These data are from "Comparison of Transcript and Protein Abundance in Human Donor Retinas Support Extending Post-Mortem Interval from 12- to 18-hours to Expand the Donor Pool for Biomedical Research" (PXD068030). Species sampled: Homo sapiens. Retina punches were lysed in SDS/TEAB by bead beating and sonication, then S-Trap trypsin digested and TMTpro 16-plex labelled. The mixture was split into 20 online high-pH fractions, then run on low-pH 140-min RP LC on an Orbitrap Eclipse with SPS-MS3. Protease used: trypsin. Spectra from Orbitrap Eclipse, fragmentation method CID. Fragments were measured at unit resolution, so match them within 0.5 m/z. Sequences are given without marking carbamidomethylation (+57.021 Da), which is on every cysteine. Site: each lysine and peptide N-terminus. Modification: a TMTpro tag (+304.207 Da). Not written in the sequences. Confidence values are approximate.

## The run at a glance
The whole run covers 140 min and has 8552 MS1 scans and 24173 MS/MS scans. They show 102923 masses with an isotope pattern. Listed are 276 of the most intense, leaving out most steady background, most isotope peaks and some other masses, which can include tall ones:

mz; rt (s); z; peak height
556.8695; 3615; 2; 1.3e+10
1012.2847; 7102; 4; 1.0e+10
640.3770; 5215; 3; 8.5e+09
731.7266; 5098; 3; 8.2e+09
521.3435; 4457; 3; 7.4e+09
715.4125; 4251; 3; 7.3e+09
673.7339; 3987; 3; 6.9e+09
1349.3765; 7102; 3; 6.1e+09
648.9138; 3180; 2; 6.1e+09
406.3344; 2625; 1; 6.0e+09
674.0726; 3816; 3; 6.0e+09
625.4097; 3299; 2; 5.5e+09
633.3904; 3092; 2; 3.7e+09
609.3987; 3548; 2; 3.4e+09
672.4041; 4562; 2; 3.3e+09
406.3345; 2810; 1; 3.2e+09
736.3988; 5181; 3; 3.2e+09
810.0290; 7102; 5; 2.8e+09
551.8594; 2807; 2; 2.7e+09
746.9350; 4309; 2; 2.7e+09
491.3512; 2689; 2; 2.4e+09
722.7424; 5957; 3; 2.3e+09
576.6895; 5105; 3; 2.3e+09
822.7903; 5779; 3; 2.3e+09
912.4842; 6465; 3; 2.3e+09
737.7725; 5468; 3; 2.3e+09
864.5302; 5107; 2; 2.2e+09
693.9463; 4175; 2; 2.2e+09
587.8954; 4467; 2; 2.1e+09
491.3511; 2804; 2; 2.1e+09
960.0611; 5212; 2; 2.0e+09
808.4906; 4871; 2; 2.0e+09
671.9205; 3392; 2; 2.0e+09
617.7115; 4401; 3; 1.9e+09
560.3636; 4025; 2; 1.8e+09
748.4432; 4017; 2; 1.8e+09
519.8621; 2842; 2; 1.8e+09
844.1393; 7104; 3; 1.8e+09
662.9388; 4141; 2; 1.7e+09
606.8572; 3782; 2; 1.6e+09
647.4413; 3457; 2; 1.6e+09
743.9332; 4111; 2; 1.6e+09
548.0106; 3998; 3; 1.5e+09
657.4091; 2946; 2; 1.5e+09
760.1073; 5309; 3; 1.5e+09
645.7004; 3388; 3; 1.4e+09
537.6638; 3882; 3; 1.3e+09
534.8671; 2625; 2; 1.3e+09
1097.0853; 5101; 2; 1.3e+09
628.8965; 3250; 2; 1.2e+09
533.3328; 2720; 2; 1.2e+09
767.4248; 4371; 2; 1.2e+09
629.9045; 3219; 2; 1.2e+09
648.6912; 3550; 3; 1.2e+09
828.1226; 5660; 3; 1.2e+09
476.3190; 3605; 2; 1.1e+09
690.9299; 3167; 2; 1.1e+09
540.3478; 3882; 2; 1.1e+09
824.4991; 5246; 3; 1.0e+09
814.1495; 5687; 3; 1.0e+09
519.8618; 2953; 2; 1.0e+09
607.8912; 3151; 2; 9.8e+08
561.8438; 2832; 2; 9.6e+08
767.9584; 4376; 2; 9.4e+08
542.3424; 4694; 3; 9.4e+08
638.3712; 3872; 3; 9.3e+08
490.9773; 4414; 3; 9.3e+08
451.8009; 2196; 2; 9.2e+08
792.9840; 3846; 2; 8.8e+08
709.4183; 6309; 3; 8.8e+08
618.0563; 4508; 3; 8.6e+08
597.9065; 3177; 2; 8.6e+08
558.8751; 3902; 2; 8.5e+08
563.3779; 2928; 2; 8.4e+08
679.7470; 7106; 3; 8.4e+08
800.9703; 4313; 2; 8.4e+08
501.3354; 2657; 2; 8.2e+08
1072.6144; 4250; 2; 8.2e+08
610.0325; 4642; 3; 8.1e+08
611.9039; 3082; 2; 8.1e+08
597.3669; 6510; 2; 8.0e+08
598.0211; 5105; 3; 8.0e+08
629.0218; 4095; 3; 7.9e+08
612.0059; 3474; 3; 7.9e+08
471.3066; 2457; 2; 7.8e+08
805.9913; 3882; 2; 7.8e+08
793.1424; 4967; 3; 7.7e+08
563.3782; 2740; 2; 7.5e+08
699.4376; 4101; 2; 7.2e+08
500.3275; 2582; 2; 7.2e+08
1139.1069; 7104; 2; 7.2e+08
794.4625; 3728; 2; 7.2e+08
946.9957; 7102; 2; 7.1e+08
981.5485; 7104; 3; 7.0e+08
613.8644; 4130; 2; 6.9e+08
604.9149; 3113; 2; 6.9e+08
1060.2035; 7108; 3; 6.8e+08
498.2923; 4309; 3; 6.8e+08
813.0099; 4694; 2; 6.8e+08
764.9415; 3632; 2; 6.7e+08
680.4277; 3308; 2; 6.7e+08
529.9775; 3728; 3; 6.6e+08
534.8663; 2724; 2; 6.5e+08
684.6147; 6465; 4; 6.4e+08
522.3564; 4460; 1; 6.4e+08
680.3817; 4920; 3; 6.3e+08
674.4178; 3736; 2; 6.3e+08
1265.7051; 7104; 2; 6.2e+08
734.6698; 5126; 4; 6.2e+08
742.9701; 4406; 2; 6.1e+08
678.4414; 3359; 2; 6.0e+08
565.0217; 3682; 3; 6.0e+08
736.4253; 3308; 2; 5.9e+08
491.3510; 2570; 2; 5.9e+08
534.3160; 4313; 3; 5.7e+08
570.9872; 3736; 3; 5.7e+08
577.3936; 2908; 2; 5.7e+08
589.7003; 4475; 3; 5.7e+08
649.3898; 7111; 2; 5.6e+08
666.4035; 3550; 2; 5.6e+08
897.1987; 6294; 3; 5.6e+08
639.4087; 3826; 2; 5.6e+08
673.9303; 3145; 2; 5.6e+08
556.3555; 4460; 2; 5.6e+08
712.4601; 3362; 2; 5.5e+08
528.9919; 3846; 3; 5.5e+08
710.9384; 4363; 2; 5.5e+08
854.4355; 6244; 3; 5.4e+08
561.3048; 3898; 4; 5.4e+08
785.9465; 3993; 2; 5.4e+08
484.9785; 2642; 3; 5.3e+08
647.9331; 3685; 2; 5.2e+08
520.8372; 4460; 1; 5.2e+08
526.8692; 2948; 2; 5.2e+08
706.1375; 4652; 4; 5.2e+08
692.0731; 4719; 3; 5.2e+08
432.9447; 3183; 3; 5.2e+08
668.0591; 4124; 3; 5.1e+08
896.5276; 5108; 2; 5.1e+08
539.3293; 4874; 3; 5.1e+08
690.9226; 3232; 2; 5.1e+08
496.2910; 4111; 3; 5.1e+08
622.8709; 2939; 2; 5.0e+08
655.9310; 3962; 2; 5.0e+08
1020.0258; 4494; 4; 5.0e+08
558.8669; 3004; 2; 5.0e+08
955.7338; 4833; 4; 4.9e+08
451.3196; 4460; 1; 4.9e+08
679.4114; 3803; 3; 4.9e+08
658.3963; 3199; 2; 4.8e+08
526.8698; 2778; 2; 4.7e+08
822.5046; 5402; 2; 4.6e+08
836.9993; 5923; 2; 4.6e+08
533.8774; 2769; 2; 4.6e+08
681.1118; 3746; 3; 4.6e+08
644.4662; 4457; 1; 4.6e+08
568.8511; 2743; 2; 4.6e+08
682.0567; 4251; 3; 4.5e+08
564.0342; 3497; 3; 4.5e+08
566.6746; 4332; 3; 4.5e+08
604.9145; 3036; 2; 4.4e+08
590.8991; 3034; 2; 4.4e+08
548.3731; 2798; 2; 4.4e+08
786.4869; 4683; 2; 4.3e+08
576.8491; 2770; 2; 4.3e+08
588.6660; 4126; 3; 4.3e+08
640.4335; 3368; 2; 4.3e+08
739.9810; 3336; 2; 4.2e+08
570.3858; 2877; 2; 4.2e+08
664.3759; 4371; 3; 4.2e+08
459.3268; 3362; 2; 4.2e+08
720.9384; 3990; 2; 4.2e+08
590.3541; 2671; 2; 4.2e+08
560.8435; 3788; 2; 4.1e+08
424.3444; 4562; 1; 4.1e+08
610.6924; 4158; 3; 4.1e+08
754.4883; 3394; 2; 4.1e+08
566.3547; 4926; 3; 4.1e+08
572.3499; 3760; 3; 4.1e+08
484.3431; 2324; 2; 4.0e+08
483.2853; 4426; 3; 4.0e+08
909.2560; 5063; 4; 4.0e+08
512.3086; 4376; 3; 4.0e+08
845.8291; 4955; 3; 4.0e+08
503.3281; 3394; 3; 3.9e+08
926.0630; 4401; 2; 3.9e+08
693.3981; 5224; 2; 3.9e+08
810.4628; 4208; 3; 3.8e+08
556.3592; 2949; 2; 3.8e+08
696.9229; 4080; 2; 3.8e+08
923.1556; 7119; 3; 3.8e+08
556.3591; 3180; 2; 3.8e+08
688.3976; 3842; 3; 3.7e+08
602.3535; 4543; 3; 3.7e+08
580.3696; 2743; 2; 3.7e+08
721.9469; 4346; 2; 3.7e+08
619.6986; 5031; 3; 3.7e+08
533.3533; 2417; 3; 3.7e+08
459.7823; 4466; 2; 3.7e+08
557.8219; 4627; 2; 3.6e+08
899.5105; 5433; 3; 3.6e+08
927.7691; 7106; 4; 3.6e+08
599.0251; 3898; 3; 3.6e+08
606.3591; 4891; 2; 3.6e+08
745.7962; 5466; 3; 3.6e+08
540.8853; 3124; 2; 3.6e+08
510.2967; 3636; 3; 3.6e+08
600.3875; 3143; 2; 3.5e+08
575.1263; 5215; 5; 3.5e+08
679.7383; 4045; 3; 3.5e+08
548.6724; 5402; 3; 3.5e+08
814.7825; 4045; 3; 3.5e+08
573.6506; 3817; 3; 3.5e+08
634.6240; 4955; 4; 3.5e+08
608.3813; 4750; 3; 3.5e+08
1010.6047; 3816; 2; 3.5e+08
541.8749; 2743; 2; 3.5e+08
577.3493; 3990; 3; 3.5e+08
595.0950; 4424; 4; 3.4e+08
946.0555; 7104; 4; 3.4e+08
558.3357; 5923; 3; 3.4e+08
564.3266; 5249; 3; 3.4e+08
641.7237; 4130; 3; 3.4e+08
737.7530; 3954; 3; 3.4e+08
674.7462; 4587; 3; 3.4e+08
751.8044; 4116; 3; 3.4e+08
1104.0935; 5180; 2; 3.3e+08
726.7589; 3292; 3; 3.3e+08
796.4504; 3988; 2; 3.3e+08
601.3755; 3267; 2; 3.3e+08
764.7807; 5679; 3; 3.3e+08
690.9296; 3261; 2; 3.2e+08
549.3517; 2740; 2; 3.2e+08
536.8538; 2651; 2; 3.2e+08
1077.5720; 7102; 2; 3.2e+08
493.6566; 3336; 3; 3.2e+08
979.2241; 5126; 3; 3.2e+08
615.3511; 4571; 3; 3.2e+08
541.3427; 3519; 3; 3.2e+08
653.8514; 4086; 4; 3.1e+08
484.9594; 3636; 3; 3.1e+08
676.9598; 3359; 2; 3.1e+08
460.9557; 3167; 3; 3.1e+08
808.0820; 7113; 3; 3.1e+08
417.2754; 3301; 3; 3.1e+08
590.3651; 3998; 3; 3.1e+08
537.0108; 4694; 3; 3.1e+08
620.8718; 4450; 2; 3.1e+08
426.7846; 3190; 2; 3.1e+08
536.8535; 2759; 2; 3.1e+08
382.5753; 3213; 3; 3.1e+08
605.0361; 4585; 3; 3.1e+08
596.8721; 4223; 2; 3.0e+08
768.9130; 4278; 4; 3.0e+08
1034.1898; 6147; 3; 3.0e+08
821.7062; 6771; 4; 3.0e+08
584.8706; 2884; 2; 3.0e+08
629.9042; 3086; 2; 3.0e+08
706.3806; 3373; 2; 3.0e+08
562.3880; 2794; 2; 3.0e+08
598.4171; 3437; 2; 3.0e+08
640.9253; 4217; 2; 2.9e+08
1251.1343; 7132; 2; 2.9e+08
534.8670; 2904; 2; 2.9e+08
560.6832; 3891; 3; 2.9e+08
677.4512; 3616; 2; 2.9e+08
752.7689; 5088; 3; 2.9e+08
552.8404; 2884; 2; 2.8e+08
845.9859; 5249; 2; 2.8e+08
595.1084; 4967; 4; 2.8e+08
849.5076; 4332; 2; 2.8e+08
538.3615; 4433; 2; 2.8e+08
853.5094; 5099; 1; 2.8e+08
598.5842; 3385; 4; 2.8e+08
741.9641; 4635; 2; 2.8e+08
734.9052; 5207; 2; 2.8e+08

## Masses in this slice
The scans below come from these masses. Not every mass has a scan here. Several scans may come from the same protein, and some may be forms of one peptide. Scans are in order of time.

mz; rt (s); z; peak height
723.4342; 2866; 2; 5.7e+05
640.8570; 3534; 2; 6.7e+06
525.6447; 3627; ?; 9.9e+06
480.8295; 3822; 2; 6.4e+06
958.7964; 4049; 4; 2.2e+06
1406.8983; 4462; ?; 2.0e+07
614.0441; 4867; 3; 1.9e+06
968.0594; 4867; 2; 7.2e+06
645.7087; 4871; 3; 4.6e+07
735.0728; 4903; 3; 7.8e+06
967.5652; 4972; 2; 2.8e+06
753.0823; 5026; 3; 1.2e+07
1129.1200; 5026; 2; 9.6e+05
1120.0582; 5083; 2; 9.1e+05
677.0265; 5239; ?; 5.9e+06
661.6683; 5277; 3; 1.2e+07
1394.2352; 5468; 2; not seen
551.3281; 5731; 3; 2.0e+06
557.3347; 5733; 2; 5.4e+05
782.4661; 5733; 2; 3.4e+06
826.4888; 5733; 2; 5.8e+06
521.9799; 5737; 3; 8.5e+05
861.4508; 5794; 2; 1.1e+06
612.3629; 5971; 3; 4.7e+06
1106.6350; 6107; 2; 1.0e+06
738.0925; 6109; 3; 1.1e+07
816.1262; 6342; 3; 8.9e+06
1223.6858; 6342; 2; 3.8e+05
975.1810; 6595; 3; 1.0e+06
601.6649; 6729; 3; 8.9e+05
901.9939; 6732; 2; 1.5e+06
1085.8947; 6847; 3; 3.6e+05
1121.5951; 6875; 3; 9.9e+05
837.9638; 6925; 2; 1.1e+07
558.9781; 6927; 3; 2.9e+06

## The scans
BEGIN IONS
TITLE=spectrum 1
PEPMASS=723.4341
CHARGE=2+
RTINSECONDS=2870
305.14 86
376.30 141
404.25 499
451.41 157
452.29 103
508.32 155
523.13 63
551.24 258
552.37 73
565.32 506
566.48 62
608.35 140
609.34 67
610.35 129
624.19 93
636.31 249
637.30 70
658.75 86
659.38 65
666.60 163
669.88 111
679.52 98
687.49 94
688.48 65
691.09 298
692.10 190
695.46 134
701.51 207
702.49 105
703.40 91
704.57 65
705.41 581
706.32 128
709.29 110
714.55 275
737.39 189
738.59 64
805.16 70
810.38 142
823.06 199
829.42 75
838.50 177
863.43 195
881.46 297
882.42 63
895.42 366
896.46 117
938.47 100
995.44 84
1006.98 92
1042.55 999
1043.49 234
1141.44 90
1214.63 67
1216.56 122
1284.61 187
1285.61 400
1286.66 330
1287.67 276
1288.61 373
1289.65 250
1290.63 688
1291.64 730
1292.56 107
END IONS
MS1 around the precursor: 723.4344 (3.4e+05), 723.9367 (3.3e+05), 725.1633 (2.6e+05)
ID: VFGTTAGGK
Posterior probability: 99%
Source protein: Hamartin (TSC1, Q92574)
Labelled peaks:
- 376.30: a1+
- 404.25: b1+
- 451.41: y1+
- 508.32: y2+
- 551.24: b2+
- 552.37: b2+ iso1
- 565.32: y3+
- 566.48: y3+ iso1
- 608.35: b3+
- 609.34: b3+ iso1
- 636.31: y4+
- 637.30: y4+ iso1
- 709.29: b4+
- 714.55: precursor-H2O++
- 737.39: y5+
- 810.38: b5+
- 838.50: y6+
- 863.43: b6-H2O+
- 881.46: b6+
- 882.42: b6+ iso1
- 895.42: y7+
- 896.46: y7+ iso1
- 938.47: b7+
- 995.44: b8+
- 1042.55: y8+
- 1043.49: y8+ iso1

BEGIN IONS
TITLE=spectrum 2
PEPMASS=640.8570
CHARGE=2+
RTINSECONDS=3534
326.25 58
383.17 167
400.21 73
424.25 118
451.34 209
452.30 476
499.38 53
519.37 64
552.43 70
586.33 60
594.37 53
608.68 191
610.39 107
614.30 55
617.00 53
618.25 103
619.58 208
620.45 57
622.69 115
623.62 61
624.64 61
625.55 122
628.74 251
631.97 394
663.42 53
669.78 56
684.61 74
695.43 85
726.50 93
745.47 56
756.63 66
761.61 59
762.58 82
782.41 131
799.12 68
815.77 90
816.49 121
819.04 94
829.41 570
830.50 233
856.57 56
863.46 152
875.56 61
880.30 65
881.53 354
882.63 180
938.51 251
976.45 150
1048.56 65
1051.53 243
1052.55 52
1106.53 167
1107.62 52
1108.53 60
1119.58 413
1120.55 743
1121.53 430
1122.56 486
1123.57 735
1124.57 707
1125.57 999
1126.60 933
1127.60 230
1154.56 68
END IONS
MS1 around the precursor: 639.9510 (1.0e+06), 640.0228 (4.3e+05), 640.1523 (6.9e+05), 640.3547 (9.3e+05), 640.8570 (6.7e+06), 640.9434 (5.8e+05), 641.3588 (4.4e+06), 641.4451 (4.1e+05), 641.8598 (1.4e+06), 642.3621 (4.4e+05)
ID: FWGSVGPAR
Posterior probability: 99%
Source protein: GH3 domain-containing protein (GHDC, Q8N2G8)
Labelled peaks:
- 326.25: y3-NH3+
- 383.17: y4-NH3+
- 400.21: y4+
- 424.25: a1+
- 452.30: b1+
- 499.38: y5+
- 586.33: y6+
- 610.39: a2+
- 631.97: precursor-H2O++
- 695.43: b3+
- 782.41: b4+
- 829.41: y8+
- 830.50: y8+ iso1
- 863.46: b5-H2O+
- 881.53: b5+
- 882.63: b5+ iso1
- 938.51: b6+
- 1106.53: b8+
- 1107.62: b8+ iso1

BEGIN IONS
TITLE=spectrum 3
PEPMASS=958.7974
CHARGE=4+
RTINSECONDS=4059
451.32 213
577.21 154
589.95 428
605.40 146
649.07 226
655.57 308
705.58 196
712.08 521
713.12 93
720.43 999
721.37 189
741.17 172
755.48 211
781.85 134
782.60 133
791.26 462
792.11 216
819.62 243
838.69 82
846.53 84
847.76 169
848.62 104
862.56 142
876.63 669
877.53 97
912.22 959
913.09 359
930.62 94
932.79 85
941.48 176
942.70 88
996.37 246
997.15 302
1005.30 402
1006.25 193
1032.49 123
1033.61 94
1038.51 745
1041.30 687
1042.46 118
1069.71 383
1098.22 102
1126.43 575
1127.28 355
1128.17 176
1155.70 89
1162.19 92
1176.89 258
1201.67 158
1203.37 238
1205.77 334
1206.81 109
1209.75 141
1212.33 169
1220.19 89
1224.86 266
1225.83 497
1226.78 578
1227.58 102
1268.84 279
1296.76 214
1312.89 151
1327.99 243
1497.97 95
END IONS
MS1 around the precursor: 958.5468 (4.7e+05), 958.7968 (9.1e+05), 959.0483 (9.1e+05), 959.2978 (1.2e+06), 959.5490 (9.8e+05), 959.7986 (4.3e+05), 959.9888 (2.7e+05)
ID: TKPQDMISAGGESVAGITAISGKPGDK
Posterior probability: 99%
Source protein: Calpastatin (CAST, P20810)
Labelled peaks:
- 451.32: y1+
- 589.95: b5++
- 605.40: y3-H2O+ or y6++
- 649.07: y7++
- 655.57: b6++
- 705.58: y8++
- 712.08: b7++
- 720.43: y4+
- 721.37: y4+ iso1
- 741.17: y9++
- 755.48: b8++
- 791.26: b9++
- 819.62: b10++
- 838.69: b2+
- 876.63: y12++
- 912.22: y13++
- 1005.30: y15++
- 1038.51: b23+++
- 1041.30: b15++
- 1069.71: y16++ or b16++
- 1098.22: y17++
- 1126.43: b17++ or y18++
- 1162.19: y19++
- 1176.89: b18++
- 1203.37: b19-H2O++
- 1205.77: y20++
- 1209.75: y6+
- 1212.33: b19++
- 1268.84: b20++
- 1296.76: y7+
- 1327.99: y22++
- 1497.97: y25++

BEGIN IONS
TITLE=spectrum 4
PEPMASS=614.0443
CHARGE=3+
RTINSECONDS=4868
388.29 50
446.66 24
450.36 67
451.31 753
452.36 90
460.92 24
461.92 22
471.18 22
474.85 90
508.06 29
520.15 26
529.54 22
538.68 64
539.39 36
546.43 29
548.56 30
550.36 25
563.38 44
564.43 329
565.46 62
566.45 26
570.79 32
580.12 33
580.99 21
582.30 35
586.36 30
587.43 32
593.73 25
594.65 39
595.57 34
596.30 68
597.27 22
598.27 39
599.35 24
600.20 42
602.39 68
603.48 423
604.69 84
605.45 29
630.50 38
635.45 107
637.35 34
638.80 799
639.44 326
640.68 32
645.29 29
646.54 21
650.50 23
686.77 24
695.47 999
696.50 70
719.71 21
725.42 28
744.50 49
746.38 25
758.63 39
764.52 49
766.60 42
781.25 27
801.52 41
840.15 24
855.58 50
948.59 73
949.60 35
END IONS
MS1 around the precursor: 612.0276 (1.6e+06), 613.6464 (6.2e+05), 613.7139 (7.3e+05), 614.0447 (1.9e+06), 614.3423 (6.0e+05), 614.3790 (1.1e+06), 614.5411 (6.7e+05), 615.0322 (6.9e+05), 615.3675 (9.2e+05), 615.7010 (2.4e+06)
ID: LLNVGFQEALK
Posterior probability: 99%
Source protein: Beta-1,4-galactosyltransferase 1 (B4GALT1, P15291)
Labelled peaks:
- 451.31: y1+
- 452.36: y1+ iso1
- 474.85: b6++
- 564.43: y2+
- 565.46: y2+ iso1
- 603.48: b8++
- 635.45: y3+
- 638.80: b9++
- 695.47: b10++
- 744.50: b4+
- 764.52: y4+
- 801.52: b5+
- 948.59: b6+
- 949.60: b6+ iso1

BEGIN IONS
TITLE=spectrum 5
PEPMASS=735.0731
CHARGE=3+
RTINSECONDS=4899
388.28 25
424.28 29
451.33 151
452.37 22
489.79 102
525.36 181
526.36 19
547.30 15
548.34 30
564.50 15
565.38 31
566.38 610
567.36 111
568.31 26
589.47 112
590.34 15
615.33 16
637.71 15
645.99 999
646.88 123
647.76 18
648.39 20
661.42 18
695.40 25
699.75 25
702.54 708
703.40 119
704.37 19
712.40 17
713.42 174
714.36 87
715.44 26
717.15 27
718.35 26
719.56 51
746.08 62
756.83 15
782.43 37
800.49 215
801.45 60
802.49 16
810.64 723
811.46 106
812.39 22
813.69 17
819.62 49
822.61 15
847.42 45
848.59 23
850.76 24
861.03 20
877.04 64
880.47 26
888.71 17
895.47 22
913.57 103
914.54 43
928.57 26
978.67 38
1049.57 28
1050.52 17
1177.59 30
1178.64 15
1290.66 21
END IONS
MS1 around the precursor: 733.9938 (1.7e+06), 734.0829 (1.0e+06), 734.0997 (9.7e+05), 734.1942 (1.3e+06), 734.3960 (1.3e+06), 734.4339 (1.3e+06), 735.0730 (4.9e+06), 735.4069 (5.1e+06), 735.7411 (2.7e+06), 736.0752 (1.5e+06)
ID: GNTAAQMAQILSFN[Deamidated]K
Posterior probability: 98%
Source protein: Serpin B6 (SERPINB6, P35237)
Labelled peaks:
- 451.33: y1+
- 452.37: y1+ iso1
- 489.79: b7++
- 525.36: b8++
- 548.34: y2-H2O+
- 566.38: y2+
- 567.36: y2+ iso1
- 589.47: b9++
- 645.99: b10++
- 648.39: b4+
- 695.40: y3-H2O+
- 702.54: b11++
- 713.42: y3+
- 714.36: y3+ iso1
- 719.56: b5+
- 746.08: b12++
- 782.43: y4-H2O+
- 800.49: y4+
- 801.45: y4+ iso1
- 810.64: b13-H2O++
- 847.42: b6+
- 848.59: b6+ iso1
- 877.04: b14++
- 895.47: y5-H2O+
- 913.57: y5+
- 914.54: y5+ iso1
- 978.67: b7+
- 1049.57: b8+
- 1050.52: b8+ iso1
- 1177.59: b9+
- 1178.64: b9+ iso1
- 1290.66: b10+

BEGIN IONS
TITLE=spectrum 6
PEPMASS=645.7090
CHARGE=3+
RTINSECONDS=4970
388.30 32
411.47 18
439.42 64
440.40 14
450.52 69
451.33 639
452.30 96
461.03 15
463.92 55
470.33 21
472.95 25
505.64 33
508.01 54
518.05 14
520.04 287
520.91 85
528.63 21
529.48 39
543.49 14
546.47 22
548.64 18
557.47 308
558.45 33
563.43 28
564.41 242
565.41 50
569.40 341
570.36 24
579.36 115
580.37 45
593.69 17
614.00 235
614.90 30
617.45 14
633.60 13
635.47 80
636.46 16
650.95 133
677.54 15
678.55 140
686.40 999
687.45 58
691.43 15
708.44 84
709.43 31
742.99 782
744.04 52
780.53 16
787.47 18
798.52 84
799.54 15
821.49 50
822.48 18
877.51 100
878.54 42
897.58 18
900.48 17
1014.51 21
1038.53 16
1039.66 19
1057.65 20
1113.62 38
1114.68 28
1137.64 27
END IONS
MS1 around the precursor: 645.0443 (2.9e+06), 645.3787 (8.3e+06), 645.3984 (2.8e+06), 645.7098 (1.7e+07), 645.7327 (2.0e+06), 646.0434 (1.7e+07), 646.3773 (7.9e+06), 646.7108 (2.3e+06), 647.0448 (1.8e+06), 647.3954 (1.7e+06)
ID: ATFYLNVLEQ[Deamidated]K
Posterior probability: 85%
Could also be: TVTAM[Oxidation]DVVYALK (prob. 5%)
Source protein: Coatomer subunit gamma-1 (COPG1, Q9Y678)
Labelled peaks (first sequence):
- 451.33: y1+
- 452.30: y1+ iso1
- 508.01: b6++
- 557.47: b7++
- 563.43: y2-NH3+
- 614.00: b8++
- 678.55: b9++
- 742.99: b10++
- 1014.51: b6+
- 1113.62: b7+
- 1114.68: b7+ iso1

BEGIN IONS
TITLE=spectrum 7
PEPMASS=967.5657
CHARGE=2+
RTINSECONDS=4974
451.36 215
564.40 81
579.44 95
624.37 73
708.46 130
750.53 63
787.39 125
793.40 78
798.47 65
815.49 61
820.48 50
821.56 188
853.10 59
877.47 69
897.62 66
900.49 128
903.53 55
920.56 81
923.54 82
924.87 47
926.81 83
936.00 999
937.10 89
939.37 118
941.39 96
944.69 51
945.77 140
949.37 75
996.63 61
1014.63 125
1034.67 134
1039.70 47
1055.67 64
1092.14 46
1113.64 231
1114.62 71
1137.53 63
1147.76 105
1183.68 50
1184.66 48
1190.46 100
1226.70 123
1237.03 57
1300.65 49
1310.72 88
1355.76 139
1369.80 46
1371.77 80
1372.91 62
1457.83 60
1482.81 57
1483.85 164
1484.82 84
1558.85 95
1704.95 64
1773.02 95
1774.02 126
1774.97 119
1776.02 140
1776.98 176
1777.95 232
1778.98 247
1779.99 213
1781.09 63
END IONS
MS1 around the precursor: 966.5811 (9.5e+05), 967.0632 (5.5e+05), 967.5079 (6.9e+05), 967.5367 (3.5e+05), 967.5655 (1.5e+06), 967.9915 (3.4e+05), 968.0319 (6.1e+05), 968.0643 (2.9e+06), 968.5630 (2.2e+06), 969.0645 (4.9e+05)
Relative to scan 6, this peptide measures about 0.99 Da lighter. Shared peaks include that scan's b6+, b7+ and y1+.
ID: ATFYLNVLEQK
Posterior probability: 99%
Source protein: Coatomer subunit gamma-1 (COPG1, Q9Y678)
Labelled peaks:
- 451.36: y1+
- 579.44: y2+
- 624.37: b3+
- 708.46: y3+
- 787.39: b4+
- 821.56: y4+
- 900.49: b5+
- 903.53: y5-NH3+
- 920.56: y5+
- 996.63: b6-H2O+
- 1014.63: b6+
- 1034.67: y6+
- 1113.64: b7+
- 1114.62: b7+ iso1
- 1147.76: y7+
- 1226.70: b8+
- 1310.72: y8+
- 1355.76: b9+
- 1457.83: y9+
- 1483.85: b10+
- 1484.82: b10+ iso1
- 1558.85: y10+

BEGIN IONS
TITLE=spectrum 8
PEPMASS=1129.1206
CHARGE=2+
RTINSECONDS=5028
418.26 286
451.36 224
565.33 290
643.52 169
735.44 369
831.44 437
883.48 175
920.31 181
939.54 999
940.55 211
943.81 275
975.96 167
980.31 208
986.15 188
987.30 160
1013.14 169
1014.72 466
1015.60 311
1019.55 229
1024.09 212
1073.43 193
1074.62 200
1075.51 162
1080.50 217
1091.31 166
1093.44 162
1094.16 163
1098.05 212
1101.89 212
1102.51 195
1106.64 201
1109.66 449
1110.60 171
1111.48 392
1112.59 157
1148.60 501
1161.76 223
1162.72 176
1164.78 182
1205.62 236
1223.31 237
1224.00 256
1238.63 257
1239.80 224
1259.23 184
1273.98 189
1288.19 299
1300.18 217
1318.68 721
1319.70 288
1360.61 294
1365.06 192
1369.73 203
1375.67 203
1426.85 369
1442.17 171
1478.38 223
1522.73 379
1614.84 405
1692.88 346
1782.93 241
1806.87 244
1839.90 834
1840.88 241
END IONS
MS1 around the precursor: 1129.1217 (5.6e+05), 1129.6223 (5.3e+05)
ID: IGPAGMGMEGIGFGINK
Posterior probability: 99%
Source protein: Heterogeneous nuclear ribonucleoprotein M (HNRNPM, P52272)
Labelled peaks:
- 418.26: b1+
- 451.36: y1+
- 565.33: y2+
- 643.52: b4+
- 735.44: y4+
- 831.44: b6+
- 939.54: y6+
- 940.55: y6+ iso1
- 1019.55: b8+
- 1109.66: y8+
- 1110.60: y8+ iso1
- 1148.60: b9+
- 1205.62: b10+
- 1238.63: y9+
- 1239.80: y9+ iso1
- 1318.68: b11+
- 1319.70: b11+ iso1
- 1369.73: y10+
- 1375.67: b12+
- 1426.85: y11+
- 1522.73: b13+
- 1614.84: y13+
- 1692.88: b15+
- 1782.93: y15+
- 1806.87: b16+
- 1839.90: y16+
- 1840.88: y16+ iso1

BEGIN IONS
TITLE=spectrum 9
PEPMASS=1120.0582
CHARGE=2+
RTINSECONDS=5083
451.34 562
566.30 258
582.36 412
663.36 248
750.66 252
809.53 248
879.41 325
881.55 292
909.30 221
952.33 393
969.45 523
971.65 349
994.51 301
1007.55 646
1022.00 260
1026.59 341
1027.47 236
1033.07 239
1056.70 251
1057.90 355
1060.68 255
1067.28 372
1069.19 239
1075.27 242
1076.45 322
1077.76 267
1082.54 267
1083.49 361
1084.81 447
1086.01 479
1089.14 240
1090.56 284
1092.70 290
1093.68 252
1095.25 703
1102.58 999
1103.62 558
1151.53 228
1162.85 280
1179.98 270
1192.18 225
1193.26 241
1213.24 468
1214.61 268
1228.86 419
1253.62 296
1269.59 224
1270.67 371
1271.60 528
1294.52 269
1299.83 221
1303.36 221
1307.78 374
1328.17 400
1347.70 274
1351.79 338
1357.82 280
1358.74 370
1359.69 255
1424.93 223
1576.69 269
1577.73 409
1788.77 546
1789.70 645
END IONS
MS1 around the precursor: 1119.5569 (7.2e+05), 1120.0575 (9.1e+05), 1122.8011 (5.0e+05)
ID: GMGLSMGSMICGWDK with an M+1 precursor
Posterior probability: 98%
Source protein: Proteasome subunit beta type-8 (PSMB8, P28062)
Labelled peaks:
- 451.34: y1+
- 566.30: y2+
- 663.36: b4+
- 809.53: y4+
- 881.55: b6+
- 969.45: y5+
- 1007.55: b8-H2O+
- 1082.54: y6+
- 1269.59: b10+
- 1357.82: y9+

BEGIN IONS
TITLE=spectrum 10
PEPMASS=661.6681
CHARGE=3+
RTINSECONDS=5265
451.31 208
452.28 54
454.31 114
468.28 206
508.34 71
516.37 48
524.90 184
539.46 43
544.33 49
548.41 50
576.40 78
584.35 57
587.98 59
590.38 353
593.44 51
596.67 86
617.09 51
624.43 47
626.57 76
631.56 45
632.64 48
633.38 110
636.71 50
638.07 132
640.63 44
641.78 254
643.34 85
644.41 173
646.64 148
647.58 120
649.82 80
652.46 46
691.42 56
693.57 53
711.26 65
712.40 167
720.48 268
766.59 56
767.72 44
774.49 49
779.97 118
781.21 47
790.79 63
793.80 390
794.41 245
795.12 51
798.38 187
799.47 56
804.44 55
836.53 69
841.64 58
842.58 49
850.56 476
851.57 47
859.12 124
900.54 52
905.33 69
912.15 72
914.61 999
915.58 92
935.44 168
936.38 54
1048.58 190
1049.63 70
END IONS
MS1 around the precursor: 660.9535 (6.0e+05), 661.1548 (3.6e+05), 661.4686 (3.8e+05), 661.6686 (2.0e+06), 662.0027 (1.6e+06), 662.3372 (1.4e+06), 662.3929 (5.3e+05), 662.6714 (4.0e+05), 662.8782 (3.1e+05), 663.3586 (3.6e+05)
ID: FCADHPFLFFIQH
Posterior probability: 99%
Source protein: Serpin B6 (SERPINB6, P35237)
Labelled peaks:
- 468.28: b5++
- 524.90: y8++
- 544.33: y4+
- 590.38: b7++
- 593.44: y9++
- 638.07: b8-H2O++
- 646.64: b8++
- 691.42: y5+
- 720.48: b9++
- 793.80: b10++
- 798.38: b4+
- 799.47: b4+ iso1
- 804.44: y6+
- 850.56: b11++
- 914.61: b12++
- 935.44: b5+
- 936.38: b5+ iso1
- 1048.58: y8+
- 1049.63: y8+ iso1

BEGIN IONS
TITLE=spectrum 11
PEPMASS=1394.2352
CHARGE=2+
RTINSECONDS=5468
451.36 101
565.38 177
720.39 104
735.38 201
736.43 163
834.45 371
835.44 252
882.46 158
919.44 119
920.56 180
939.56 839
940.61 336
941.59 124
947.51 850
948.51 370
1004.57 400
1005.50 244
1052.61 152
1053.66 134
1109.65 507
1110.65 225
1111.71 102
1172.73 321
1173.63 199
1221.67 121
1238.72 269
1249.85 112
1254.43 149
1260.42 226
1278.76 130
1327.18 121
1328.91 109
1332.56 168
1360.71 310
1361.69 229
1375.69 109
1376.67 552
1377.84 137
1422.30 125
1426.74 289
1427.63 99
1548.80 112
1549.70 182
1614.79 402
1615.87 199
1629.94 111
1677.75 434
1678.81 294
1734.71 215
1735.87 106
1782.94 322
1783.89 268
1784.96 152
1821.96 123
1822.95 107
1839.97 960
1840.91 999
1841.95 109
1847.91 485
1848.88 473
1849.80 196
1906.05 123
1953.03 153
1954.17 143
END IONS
ID: GIGMGNIGPAGMGMEGIGFGINK with an M+1 precursor
Posterior probability: 95%
Source protein: Heterogeneous nuclear ribonucleoprotein M (HNRNPM, P52272)
Labelled peaks:
- 451.36: y1+
- 565.38: y2+
- 720.39: b5+
- 735.38: y4+
- 834.45: b6+
- 835.44: b6+ iso1
- 882.46: y5+
- 919.44: a7+
- 920.56: y16++
- 939.56: y6+
- 940.61: y6+ iso1
- 947.51: b7+
- 948.51: b7+ iso1
- 1004.57: b8+
- 1005.50: b8+ iso1
- 1052.61: y7+
- 1109.65: y8+
- 1110.65: y8+ iso1
- 1172.73: b10+
- 1173.63: b10+ iso1
- 1221.67: y9-NH3+
- 1238.72: y9+
- 1360.71: b12+
- 1361.69: b12+ iso1
- 1426.74: y11+
- 1427.63: y11+ iso1
- 1548.80: b14+
- 1614.79: y13+
- 1615.87: y13+ iso1
- 1677.75: b15+
- 1678.81: b15+ iso1
- 1734.71: b16+
- 1735.87: b16+ iso1
- 1782.94: y15+
- 1783.89: y15+ iso1
- 1821.96: y16-H2O+
- 1839.97: y16+
- 1840.91: y16+ iso1
- 1847.91: b17+
- 1848.88: b17+ iso1
- 1953.03: y17+
- 1954.17: y17+ iso1

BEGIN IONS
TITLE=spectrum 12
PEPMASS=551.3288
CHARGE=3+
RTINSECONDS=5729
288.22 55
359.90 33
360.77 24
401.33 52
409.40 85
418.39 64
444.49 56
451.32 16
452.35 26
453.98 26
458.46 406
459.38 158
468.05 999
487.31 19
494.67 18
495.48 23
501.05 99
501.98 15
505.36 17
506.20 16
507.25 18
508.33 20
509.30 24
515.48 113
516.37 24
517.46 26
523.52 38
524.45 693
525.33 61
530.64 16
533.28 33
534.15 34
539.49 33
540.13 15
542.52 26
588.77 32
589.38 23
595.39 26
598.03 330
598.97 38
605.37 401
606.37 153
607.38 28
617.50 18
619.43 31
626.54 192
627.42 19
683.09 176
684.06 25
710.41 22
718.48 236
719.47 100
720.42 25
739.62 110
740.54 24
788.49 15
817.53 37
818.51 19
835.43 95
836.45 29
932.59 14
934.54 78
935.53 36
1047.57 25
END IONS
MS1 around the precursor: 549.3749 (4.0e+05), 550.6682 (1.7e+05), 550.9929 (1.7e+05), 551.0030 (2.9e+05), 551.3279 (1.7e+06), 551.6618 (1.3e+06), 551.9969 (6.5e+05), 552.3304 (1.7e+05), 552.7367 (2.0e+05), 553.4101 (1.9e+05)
ID: SLNTDVLFGLLR
Posterior probability: 99%
Source protein: Pre-mRNA-splicing factor ATP-dependent RNA helicase PRP16 (DHX38, Q92620)
Labelled peaks:
- 288.22: y2+
- 359.90: y6++
- 401.33: y3+
- 409.40: y7++
- 458.46: y4+
- 459.38: y4+ iso1
- 468.05: b6++
- 505.36: b2+
- 515.48: b7-H2O++
- 517.46: y9++
- 524.45: b7++
- 598.03: b8++
- 605.37: y5+
- 606.37: y5+ iso1
- 619.43: b3+
- 626.54: b9++
- 683.09: b10++
- 718.48: y6+
- 719.47: y6+ iso1
- 739.62: b11++
- 817.53: y7+
- 818.51: y7+ iso1
- 835.43: b5+
- 836.45: b5+ iso1
- 932.59: y8+
- 934.54: b6+
- 935.53: b6+ iso1
- 1047.57: b7+

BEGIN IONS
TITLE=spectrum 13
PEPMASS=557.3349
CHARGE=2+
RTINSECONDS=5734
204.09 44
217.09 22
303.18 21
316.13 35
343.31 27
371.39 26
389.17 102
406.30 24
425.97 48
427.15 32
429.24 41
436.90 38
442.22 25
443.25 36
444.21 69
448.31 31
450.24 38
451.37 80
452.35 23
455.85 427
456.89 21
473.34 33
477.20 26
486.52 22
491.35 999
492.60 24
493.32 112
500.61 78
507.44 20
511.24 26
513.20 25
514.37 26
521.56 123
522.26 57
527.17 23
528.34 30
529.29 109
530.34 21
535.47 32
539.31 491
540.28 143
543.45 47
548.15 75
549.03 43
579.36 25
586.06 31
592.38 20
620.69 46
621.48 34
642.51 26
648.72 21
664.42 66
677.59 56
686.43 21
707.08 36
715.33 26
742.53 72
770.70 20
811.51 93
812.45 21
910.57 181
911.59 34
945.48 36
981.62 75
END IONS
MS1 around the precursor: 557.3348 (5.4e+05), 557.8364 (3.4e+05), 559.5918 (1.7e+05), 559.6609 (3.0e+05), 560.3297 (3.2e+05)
ID: FLVFVAN
Posterior probability: 90%
Source protein: Rab GDP dissociation inhibitor alpha (GDI1, P31150)
Labelled peaks:
- 204.09: y2+
- 303.18: y3+
- 450.24: y4+
- 664.42: b3+
- 811.51: b4+
- 812.45: b4+ iso1
- 910.57: b5+
- 911.59: b5+ iso1
- 981.62: b6+

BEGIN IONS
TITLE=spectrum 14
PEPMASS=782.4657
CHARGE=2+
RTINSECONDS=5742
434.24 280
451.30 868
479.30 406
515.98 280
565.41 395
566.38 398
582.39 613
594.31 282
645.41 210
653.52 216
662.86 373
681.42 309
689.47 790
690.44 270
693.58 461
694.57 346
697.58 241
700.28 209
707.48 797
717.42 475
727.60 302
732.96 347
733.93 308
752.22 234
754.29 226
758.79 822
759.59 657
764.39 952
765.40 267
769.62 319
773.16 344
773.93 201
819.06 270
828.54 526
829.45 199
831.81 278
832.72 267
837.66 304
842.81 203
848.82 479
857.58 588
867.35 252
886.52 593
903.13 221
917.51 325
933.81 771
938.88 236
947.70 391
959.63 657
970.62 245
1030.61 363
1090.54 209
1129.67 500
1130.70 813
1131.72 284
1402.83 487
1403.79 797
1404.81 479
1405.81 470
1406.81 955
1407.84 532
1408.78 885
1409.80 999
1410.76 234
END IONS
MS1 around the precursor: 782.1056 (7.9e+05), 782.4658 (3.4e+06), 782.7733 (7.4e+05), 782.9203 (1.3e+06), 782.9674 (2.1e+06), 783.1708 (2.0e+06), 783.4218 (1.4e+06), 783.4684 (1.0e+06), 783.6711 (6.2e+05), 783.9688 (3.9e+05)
ID: ECLPLIVFLR
Posterior probability: 99%
Source protein: Small ribosomal subunit protein eS4, Y isoform 1 (RPS4Y1, P22090) (or a close relative)
Labelled peaks:
- 434.24: b1+
- 566.38: a2+
- 594.31: b2+
- 689.47: b3-H2O+
- 690.44: b3-H2O+ iso1
- 707.48: b3+
- 857.58: y7+
- 917.51: b5+
- 970.62: y8+
- 1030.61: b6+
- 1129.67: b7+
- 1130.70: y9+
- 1131.72: y9+ iso1

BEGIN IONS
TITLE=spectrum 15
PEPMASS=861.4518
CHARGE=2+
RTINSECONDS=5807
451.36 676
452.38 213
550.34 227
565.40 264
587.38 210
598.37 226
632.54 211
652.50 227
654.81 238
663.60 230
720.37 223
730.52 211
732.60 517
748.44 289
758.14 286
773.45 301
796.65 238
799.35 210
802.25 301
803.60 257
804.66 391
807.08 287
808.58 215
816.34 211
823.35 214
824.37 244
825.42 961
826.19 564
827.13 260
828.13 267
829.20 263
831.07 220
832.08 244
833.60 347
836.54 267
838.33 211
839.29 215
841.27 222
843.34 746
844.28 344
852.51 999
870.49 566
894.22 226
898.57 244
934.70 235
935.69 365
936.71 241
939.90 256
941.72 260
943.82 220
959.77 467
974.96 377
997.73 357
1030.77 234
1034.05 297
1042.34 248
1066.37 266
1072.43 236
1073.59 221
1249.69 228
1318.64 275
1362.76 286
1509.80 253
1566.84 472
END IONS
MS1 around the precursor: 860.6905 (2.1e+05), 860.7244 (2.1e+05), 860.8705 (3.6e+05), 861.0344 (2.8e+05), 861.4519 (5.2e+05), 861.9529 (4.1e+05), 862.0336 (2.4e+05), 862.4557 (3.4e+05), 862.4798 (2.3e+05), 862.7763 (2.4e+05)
ID: VFWDPSVNLFGH
Posterior probability: 85%
Could also be: anything else (prob. 15%)
Source protein: Lysine-specific histone demethylase 1A (KDM1A, O60341)
Labelled peaks:
- 587.38: y5+
- 773.45: y7+
- 870.49: y8+
- 1249.69: b8+
- 1318.64: y11+
- 1362.76: b9+
- 1509.80: b10+
- 1566.84: b11+

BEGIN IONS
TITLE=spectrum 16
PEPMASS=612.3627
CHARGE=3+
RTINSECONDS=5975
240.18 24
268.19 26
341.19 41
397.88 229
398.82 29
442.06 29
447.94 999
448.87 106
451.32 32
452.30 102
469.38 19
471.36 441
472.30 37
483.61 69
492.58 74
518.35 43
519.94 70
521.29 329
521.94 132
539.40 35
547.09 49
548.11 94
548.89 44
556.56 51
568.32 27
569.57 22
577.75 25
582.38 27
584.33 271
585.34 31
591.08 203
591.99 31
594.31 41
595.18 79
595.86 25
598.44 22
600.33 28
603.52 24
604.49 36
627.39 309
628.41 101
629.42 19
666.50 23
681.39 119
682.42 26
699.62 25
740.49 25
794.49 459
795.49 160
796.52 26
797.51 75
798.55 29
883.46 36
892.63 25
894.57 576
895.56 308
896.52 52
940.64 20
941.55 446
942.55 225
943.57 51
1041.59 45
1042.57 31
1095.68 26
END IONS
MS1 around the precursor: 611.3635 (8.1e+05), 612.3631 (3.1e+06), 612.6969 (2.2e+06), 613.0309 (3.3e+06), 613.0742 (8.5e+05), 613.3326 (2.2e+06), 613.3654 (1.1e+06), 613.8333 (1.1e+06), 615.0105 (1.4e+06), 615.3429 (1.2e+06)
ID: NVYLFPGIPELLR
Posterior probability: 99%
Source protein: FAD synthase (FLAD1, Q8NFF5)
Labelled peaks:
- 397.88: b4++
- 447.94: y8++
- 471.36: b5++
- 518.35: b2+
- 519.94: b6++
- 521.29: y9++
- 548.11: b7++
- 595.86: b8-H2O++
- 627.39: y5+
- 628.41: y5+ iso1
- 681.39: b3+
- 682.42: b3+ iso1
- 740.49: y6+
- 794.49: b4+
- 795.49: b4+ iso1
- 797.51: y7+
- 798.55: y7+ iso1
- 894.57: y8+
- 895.56: y8+ iso1
- 941.55: b5+
- 942.55: b5+ iso1
- 1041.59: y9+
- 1042.57: y9+ iso1
- 1095.68: b7+

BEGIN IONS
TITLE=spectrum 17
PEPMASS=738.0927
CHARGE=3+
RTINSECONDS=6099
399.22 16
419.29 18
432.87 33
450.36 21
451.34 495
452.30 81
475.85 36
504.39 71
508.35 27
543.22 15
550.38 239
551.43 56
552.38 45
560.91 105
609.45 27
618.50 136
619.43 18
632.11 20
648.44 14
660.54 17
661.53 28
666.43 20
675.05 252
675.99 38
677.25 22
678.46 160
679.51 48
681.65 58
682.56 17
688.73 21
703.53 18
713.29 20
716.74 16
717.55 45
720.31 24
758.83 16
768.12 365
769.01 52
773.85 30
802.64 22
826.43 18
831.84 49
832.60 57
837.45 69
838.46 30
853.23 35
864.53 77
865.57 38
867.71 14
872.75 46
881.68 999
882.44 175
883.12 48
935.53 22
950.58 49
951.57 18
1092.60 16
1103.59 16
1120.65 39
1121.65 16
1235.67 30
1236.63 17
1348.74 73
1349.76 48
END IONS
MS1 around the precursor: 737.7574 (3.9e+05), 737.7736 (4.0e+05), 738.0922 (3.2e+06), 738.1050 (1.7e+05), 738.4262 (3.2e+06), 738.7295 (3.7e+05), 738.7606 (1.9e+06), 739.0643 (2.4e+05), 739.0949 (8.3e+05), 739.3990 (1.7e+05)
ID: DNFGVLGLDLWQVK
Posterior probability: 99%
Source protein: Calreticulin (CALR, P27797)
Labelled peaks:
- 432.87: y4++
- 451.34: y1+
- 452.30: y1+ iso1
- 504.39: b7++
- 550.38: y2+
- 551.43: y2+ iso1
- 560.91: b8++
- 609.45: b9-H2O++
- 618.50: b9++
- 675.05: b10++
- 678.46: y3+
- 720.31: b4-H2O+
- 768.12: b11++
- 837.45: b5+
- 838.46: b5+ iso1
- 864.53: y4+
- 865.57: y4+ iso1
- 881.68: b13++
- 950.58: b6+
- 951.57: b6+ iso1
- 1120.65: b8+
- 1121.65: b8+ iso1
- 1235.67: b9+
- 1236.63: b9+ iso1
- 1348.74: b10+
- 1349.76: b10+ iso1

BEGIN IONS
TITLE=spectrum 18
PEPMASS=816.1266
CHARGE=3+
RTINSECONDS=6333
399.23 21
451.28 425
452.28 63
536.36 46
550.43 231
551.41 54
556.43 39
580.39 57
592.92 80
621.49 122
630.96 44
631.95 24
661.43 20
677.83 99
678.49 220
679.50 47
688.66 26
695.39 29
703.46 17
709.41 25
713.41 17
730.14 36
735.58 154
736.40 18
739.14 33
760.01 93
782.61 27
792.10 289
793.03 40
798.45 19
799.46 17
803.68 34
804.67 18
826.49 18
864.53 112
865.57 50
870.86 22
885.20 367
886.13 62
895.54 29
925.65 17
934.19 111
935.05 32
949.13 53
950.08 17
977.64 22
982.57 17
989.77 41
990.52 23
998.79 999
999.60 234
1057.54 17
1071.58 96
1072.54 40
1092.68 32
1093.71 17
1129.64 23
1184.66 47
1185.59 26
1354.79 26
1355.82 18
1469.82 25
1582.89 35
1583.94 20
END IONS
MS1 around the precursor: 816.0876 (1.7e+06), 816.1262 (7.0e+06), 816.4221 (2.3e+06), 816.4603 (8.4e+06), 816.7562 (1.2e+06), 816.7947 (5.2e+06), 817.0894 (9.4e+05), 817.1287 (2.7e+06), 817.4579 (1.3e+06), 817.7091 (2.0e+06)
Against scan 17, the neutral mass is about 234.10 Da heavier. Shared peaks include scan 17's y1+, y2+, y3+ and y4+. Shifted by that mass, divided by the ion's charge: that scan's b5+ to 1071.58 (b7+ here), b6+ to 1184.66 (b8+ here), b7++ to 621.49 (b9++ here), b8+ to 1354.79 (b10+ here), b8++ to 677.83 (b10++ here).
ID: AYDNFGVLGLDLWQVK
Posterior probability: 99%
Source protein: Calreticulin (CALR, P27797)
Labelled peaks:
- 451.28: y1+
- 452.28: y1+ iso1
- 550.43: y2+
- 551.41: y2+ iso1
- 592.92: b8++
- 621.49: b9++
- 677.83: b10++
- 678.49: y3+
- 688.66: y9++
- 735.58: b11++
- 792.10: b12++
- 864.53: y4+
- 865.57: y4+ iso1
- 885.20: b13++
- 949.13: b14++
- 977.64: y5+
- 998.79: b15++
- 1071.58: b7+
- 1072.54: b7+ iso1
- 1092.68: y6+
- 1093.71: y6+ iso1
- 1184.66: b8+
- 1185.59: b8+ iso1
- 1354.79: b10+
- 1355.82: b10+ iso1
- 1469.82: b11+
- 1582.89: b12+
- 1583.94: b12+ iso1

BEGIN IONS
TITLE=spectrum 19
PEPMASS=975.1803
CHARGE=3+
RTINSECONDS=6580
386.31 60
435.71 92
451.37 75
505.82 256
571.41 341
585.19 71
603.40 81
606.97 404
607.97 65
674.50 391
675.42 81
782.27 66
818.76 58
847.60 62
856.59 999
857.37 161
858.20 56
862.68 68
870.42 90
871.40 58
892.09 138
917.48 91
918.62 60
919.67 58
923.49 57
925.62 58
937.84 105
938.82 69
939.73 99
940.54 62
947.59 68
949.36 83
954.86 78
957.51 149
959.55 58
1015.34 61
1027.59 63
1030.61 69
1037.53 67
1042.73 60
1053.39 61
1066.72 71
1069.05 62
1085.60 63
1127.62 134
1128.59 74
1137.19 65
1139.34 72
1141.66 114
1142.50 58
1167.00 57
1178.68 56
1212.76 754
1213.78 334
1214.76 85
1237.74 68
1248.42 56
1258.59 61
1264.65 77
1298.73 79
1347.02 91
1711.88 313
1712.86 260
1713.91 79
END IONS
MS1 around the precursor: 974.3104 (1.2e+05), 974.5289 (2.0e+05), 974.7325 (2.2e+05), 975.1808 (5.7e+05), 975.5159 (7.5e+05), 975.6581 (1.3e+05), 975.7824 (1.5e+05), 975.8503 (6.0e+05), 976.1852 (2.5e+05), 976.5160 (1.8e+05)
ID: AQVAPVSALAPGGN[Deamidated]SGNPIYDFFLGR
Posterior probability: 75%
Could also be: AQVAPVSALAPGGNSGN[Deamidated]PIYDFFLGR (prob. 5%); anything else (prob. 20%)
These differ only in where the modification sits.
Source protein: Delta(14)-sterol reductase TM7SF2 (TM7SF2, O76062), if the peptide is right
Labelled peaks (first sequence):
- 435.71: b6++
- 571.41: b9++
- 603.40: b3+
- 606.97: b10++
- 674.50: b4+
- 675.42: b4+ iso1
- 847.60: y16-H2O++
- 856.59: y16++
- 870.42: b6+
- 871.40: b6+ iso1
- 892.09: y17++
- 917.48: y7+
- 918.62: y7+ iso1
- 939.73: y18-H2O++ or b7-H2O+
- 947.59: b18++
- 957.51: b7+
- 1027.59: y20++
- 1030.61: y8+
- 1085.60: b20++
- 1127.62: y9+
- 1128.59: y9+ iso1
- 1141.66: b9+
- 1142.50: b9+ iso1
- 1212.76: b10+
- 1213.78: b10+ iso1
- 1298.73: y11+
- 1347.02: b24++
- 1711.88: y16+
- 1712.86: y16+ iso1

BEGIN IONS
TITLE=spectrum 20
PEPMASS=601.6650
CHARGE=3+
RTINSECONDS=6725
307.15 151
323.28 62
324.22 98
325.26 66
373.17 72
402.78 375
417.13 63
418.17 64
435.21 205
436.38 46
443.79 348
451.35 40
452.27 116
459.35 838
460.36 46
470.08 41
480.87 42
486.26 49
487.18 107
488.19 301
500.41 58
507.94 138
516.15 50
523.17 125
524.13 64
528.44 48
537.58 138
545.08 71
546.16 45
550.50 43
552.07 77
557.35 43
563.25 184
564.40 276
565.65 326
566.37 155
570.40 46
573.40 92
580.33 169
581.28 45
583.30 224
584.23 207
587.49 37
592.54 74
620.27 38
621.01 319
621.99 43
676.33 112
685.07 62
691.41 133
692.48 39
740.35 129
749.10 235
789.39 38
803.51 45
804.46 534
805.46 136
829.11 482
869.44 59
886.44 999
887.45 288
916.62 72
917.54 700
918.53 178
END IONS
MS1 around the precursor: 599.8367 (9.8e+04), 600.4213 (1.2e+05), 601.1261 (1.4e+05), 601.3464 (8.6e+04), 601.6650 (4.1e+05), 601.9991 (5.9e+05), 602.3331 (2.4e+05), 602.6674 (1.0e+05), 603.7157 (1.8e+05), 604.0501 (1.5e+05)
ID: WAELLPLLQQCQ
Posterior probability: 99%
Source protein: Ribonuclease inhibitor (RNH1, P13489)
Labelled peaks:
- 307.15: y2+
- 402.78: b4++
- 417.13: y3-H2O+
- 418.17: y3-NH3+
- 435.21: y3+
- 436.38: y3+ iso1
- 507.94: b6++
- 563.25: y4+
- 564.40: b7++
- 621.01: b8++
- 676.33: y5+
- 685.07: b9++
- 691.41: b3+
- 692.48: b3+ iso1
- 749.10: b10++
- 789.39: y6+
- 804.46: b4+
- 805.46: b4+ iso1
- 829.11: b11++
- 869.44: y7-NH3+
- 886.44: y7+
- 887.45: y7+ iso1
- 917.54: b5+
- 918.53: b5+ iso1

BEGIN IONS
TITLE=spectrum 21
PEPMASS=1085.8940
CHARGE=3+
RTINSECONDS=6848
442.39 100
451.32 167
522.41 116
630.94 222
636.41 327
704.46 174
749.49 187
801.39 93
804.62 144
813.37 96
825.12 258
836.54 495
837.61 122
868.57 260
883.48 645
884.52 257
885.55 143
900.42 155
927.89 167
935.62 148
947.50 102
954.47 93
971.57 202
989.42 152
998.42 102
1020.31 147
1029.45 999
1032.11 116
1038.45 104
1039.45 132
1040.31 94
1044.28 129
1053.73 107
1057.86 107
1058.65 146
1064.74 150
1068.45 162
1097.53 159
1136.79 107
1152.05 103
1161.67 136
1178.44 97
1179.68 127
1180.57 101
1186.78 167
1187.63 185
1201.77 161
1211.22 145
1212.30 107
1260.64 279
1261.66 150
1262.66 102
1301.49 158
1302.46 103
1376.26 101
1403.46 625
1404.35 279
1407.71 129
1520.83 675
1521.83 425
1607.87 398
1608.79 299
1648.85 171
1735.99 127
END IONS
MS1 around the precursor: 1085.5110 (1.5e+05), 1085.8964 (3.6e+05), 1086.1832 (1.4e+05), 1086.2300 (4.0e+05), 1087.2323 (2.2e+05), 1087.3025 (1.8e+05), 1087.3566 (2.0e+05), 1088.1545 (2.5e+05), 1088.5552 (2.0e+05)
ID: ILNCEYYFISPWWDEVSLNAK
Posterior probability: 99%
Source protein: Calcium/calmodulin-dependent protein kinase type IV (CAMK4, Q16566)
Labelled peaks:
- 451.32: y1+
- 522.41: y2+
- 636.41: y3+
- 749.49: y4+
- 804.62: b10++
- 825.12: y11++
- 836.54: y5+
- 837.61: y5+ iso1
- 868.57: y12++
- 935.62: y6+
- 998.42: y14++
- 1064.74: y7+
- 1097.53: b6+
- 1152.05: b15-H2O++
- 1161.67: y16++ or y8-H2O+
- 1179.68: y8+
- 1180.57: y8+ iso1
- 1201.77: b16-H2O++
- 1260.64: b7+
- 1261.66: b7+ iso1
- 1403.46: b20++
- 1407.71: b8+
- 1520.83: b9+
- 1521.83: b9+ iso1
- 1607.87: b10+
- 1608.79: b10+ iso1
- 1648.85: y11+
- 1735.99: y12+

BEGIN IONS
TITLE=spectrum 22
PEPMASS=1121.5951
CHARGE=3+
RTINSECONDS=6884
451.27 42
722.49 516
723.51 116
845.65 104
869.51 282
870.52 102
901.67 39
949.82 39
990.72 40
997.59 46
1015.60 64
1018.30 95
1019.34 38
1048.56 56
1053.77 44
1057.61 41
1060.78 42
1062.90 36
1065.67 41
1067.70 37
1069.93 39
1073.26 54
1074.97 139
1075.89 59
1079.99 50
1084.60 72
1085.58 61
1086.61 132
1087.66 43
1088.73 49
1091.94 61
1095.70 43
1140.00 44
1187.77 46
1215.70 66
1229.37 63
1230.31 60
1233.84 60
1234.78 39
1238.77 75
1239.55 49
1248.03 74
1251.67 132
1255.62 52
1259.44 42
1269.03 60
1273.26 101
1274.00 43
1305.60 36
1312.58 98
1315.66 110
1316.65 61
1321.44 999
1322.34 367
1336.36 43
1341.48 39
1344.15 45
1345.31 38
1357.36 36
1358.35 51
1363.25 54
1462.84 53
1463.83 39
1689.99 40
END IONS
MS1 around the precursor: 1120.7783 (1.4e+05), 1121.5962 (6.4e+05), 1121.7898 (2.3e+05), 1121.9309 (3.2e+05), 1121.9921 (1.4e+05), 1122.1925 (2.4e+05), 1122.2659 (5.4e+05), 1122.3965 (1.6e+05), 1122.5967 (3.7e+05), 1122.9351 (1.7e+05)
ID: LLQELNATQFNITDEIMSQFPSSK
Posterior probability: 99%
Source protein: Transforming growth factor beta-1-induced transcript 1 protein (TGFB1I1, O43294)
Labelled peaks:
- 451.27: y1+
- 722.49: y4+
- 723.51: y4+ iso1
- 845.65: b12++
- 869.51: y5+
- 870.52: y5+ iso1
- 901.67: b5+
- 1015.60: b6+
- 1018.30: b15++
- 1065.67: b16-H2O++
- 1074.97: b16++
- 1084.60: y7+
- 1085.58: y7+ iso1
- 1086.61: b7+
- 1087.66: b7+ iso1
- 1088.73: y16++
- 1187.77: b8+
- 1215.70: y8+
- 1238.77: b19-H2O++
- 1312.58: b20-H2O++ or b20-NH3++
- 1315.66: b9+
- 1316.65: b9+ iso1
- 1321.44: b20++
- 1462.84: b10+
- 1463.83: b10+ iso1
- 1689.99: b12+

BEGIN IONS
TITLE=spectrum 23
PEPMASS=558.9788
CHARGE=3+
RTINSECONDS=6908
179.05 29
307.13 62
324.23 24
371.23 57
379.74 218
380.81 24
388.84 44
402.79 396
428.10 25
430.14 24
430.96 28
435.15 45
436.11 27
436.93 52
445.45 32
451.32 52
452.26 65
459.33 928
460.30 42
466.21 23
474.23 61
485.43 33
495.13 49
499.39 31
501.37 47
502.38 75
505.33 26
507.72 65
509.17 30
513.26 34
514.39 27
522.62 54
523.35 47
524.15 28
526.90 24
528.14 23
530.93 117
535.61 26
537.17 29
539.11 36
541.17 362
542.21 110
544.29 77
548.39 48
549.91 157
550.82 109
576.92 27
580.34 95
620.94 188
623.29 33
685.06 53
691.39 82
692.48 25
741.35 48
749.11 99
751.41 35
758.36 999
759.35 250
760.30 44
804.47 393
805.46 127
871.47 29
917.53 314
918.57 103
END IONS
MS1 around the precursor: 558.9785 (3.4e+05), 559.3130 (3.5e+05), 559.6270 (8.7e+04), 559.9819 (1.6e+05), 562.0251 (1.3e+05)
Against scan 20, the neutral mass is about 128.06 Da lighter. The peaks in common include that scan's b3+, b4+, b4++, b5+, b8++ and b10++. Moved by the same mass: that scan's y2+ to 179.05 (y1+ here), y3+ to 307.13 (y2+ here), y4+ to 435.15 (y3+ here), y7+ to 758.36 (y6+ here).
ID: WAELLPLLQQC
Posterior probability: 99%
Source protein: Ribonuclease inhibitor (RNH1, P13489)
Labelled peaks:
- 179.05: y1+
- 307.13: y2+
- 402.79: b4++
- 435.15: y3+
- 459.33: b5++
- 544.29: b2-H2O+
- 620.94: b8++
- 691.39: b3+
- 692.48: b3+ iso1
- 749.11: b10++
- 758.36: y6+
- 759.35: y6+ iso1
- 804.47: b4+
- 805.46: b4+ iso1
- 871.47: y7+
- 917.53: b5+
- 918.57: b5+ iso1

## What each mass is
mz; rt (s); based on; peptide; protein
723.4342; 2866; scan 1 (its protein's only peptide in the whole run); VFGTTAGGK; TSC1 (rests on one peptide)
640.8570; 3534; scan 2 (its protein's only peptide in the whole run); FWGSVGPAR; GHDC (rests on one peptide)
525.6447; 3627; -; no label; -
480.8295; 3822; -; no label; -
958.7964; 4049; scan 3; TKPQDMISAGGESVAGITAISGKPGDK; CAST
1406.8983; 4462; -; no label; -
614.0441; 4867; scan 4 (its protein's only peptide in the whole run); LLNVGFQEALK; B4GALT1 (rests on one peptide)
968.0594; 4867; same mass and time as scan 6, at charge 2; ATFYLNVLEQ[Deamidated]K (modification uncertain); COPG1
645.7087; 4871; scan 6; ATFYLNVLEQ[Deamidated]K (modification uncertain); COPG1
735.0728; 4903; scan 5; GNTAAQMAQILSFN[Deamidated]K; SERPINB6
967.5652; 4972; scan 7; ATFYLNVLEQK; COPG1
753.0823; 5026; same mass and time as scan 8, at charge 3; IGPAGMGMEGIGFGINK; HNRNPM
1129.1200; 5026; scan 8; IGPAGMGMEGIGFGINK; HNRNPM
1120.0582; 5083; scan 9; GMGLSMGSMICGWDK with an M+1 precursor; PSMB8
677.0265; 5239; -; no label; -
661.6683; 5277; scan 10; FCADHPFLFFIQH; SERPINB6
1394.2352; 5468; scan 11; GIGMGNIGPAGMGMEGIGFGINK with an M+1 precursor; HNRNPM
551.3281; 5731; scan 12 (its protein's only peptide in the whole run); SLNTDVLFGLLR; DHX38 (rests on one peptide)
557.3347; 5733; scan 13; FLVFVAN; GDI1
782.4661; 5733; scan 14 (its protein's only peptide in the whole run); ECLPLIVFLR; RPS4Y1 (or a close relative) (rests on one peptide)
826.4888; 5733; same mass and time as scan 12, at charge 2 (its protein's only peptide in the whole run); SLNTDVLFGLLR; DHX38 (rests on one peptide)
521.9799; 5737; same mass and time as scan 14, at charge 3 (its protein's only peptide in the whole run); ECLPLIVFLR; RPS4Y1 (or a close relative) (rests on one peptide)
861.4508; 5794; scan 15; VFWDPSVNLFGH; KDM1A
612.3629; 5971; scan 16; NVYLFPGIPELLR; FLAD1
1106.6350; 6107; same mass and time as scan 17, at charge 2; DNFGVLGLDLWQVK; CALR
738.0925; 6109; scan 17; DNFGVLGLDLWQVK; CALR
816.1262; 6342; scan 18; AYDNFGVLGLDLWQVK; CALR
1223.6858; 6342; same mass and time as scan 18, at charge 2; AYDNFGVLGLDLWQVK; CALR
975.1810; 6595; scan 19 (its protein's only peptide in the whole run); AQVAPVSALAPGGN[Deamidated]SGNPIYDFFLGR (uncertain); TM7SF2, if the peptide is right (rests on one peptide)
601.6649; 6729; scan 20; WAELLPLLQQCQ; RNH1
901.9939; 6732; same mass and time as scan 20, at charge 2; WAELLPLLQQCQ; RNH1
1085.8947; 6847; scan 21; ILNCEYYFISPWWDEVSLNAK; CAMK4
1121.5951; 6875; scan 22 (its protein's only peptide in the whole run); LLQELNATQFNITDEIMSQFPSSK; TGFB1I1 (rests on one peptide)
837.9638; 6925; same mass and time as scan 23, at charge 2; WAELLPLLQQC; RNH1
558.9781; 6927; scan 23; WAELLPLLQQC; RNH1

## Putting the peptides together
- Scans 5 and 10: 2 peptides of Serpin B6 (SERPINB6, P35237). These scans cover residues 47-61 and 349-361 of its 376 residues.
- Scans 8 and 11: 2 peptides of Heterogeneous nuclear ribonucleoprotein M (HNRNPM, P52272). These scans cover residues 323-345 of its 730 residues.
- Scans 17 and 18: 2 peptides of Calreticulin (CALR, P27797). These scans cover residues 307-322 of its 417 residues.
- Scans 20 and 23: 2 peptides of Ribonuclease inhibitor (RNH1, P13489). These scans cover residues 20-31 of its 461 residues.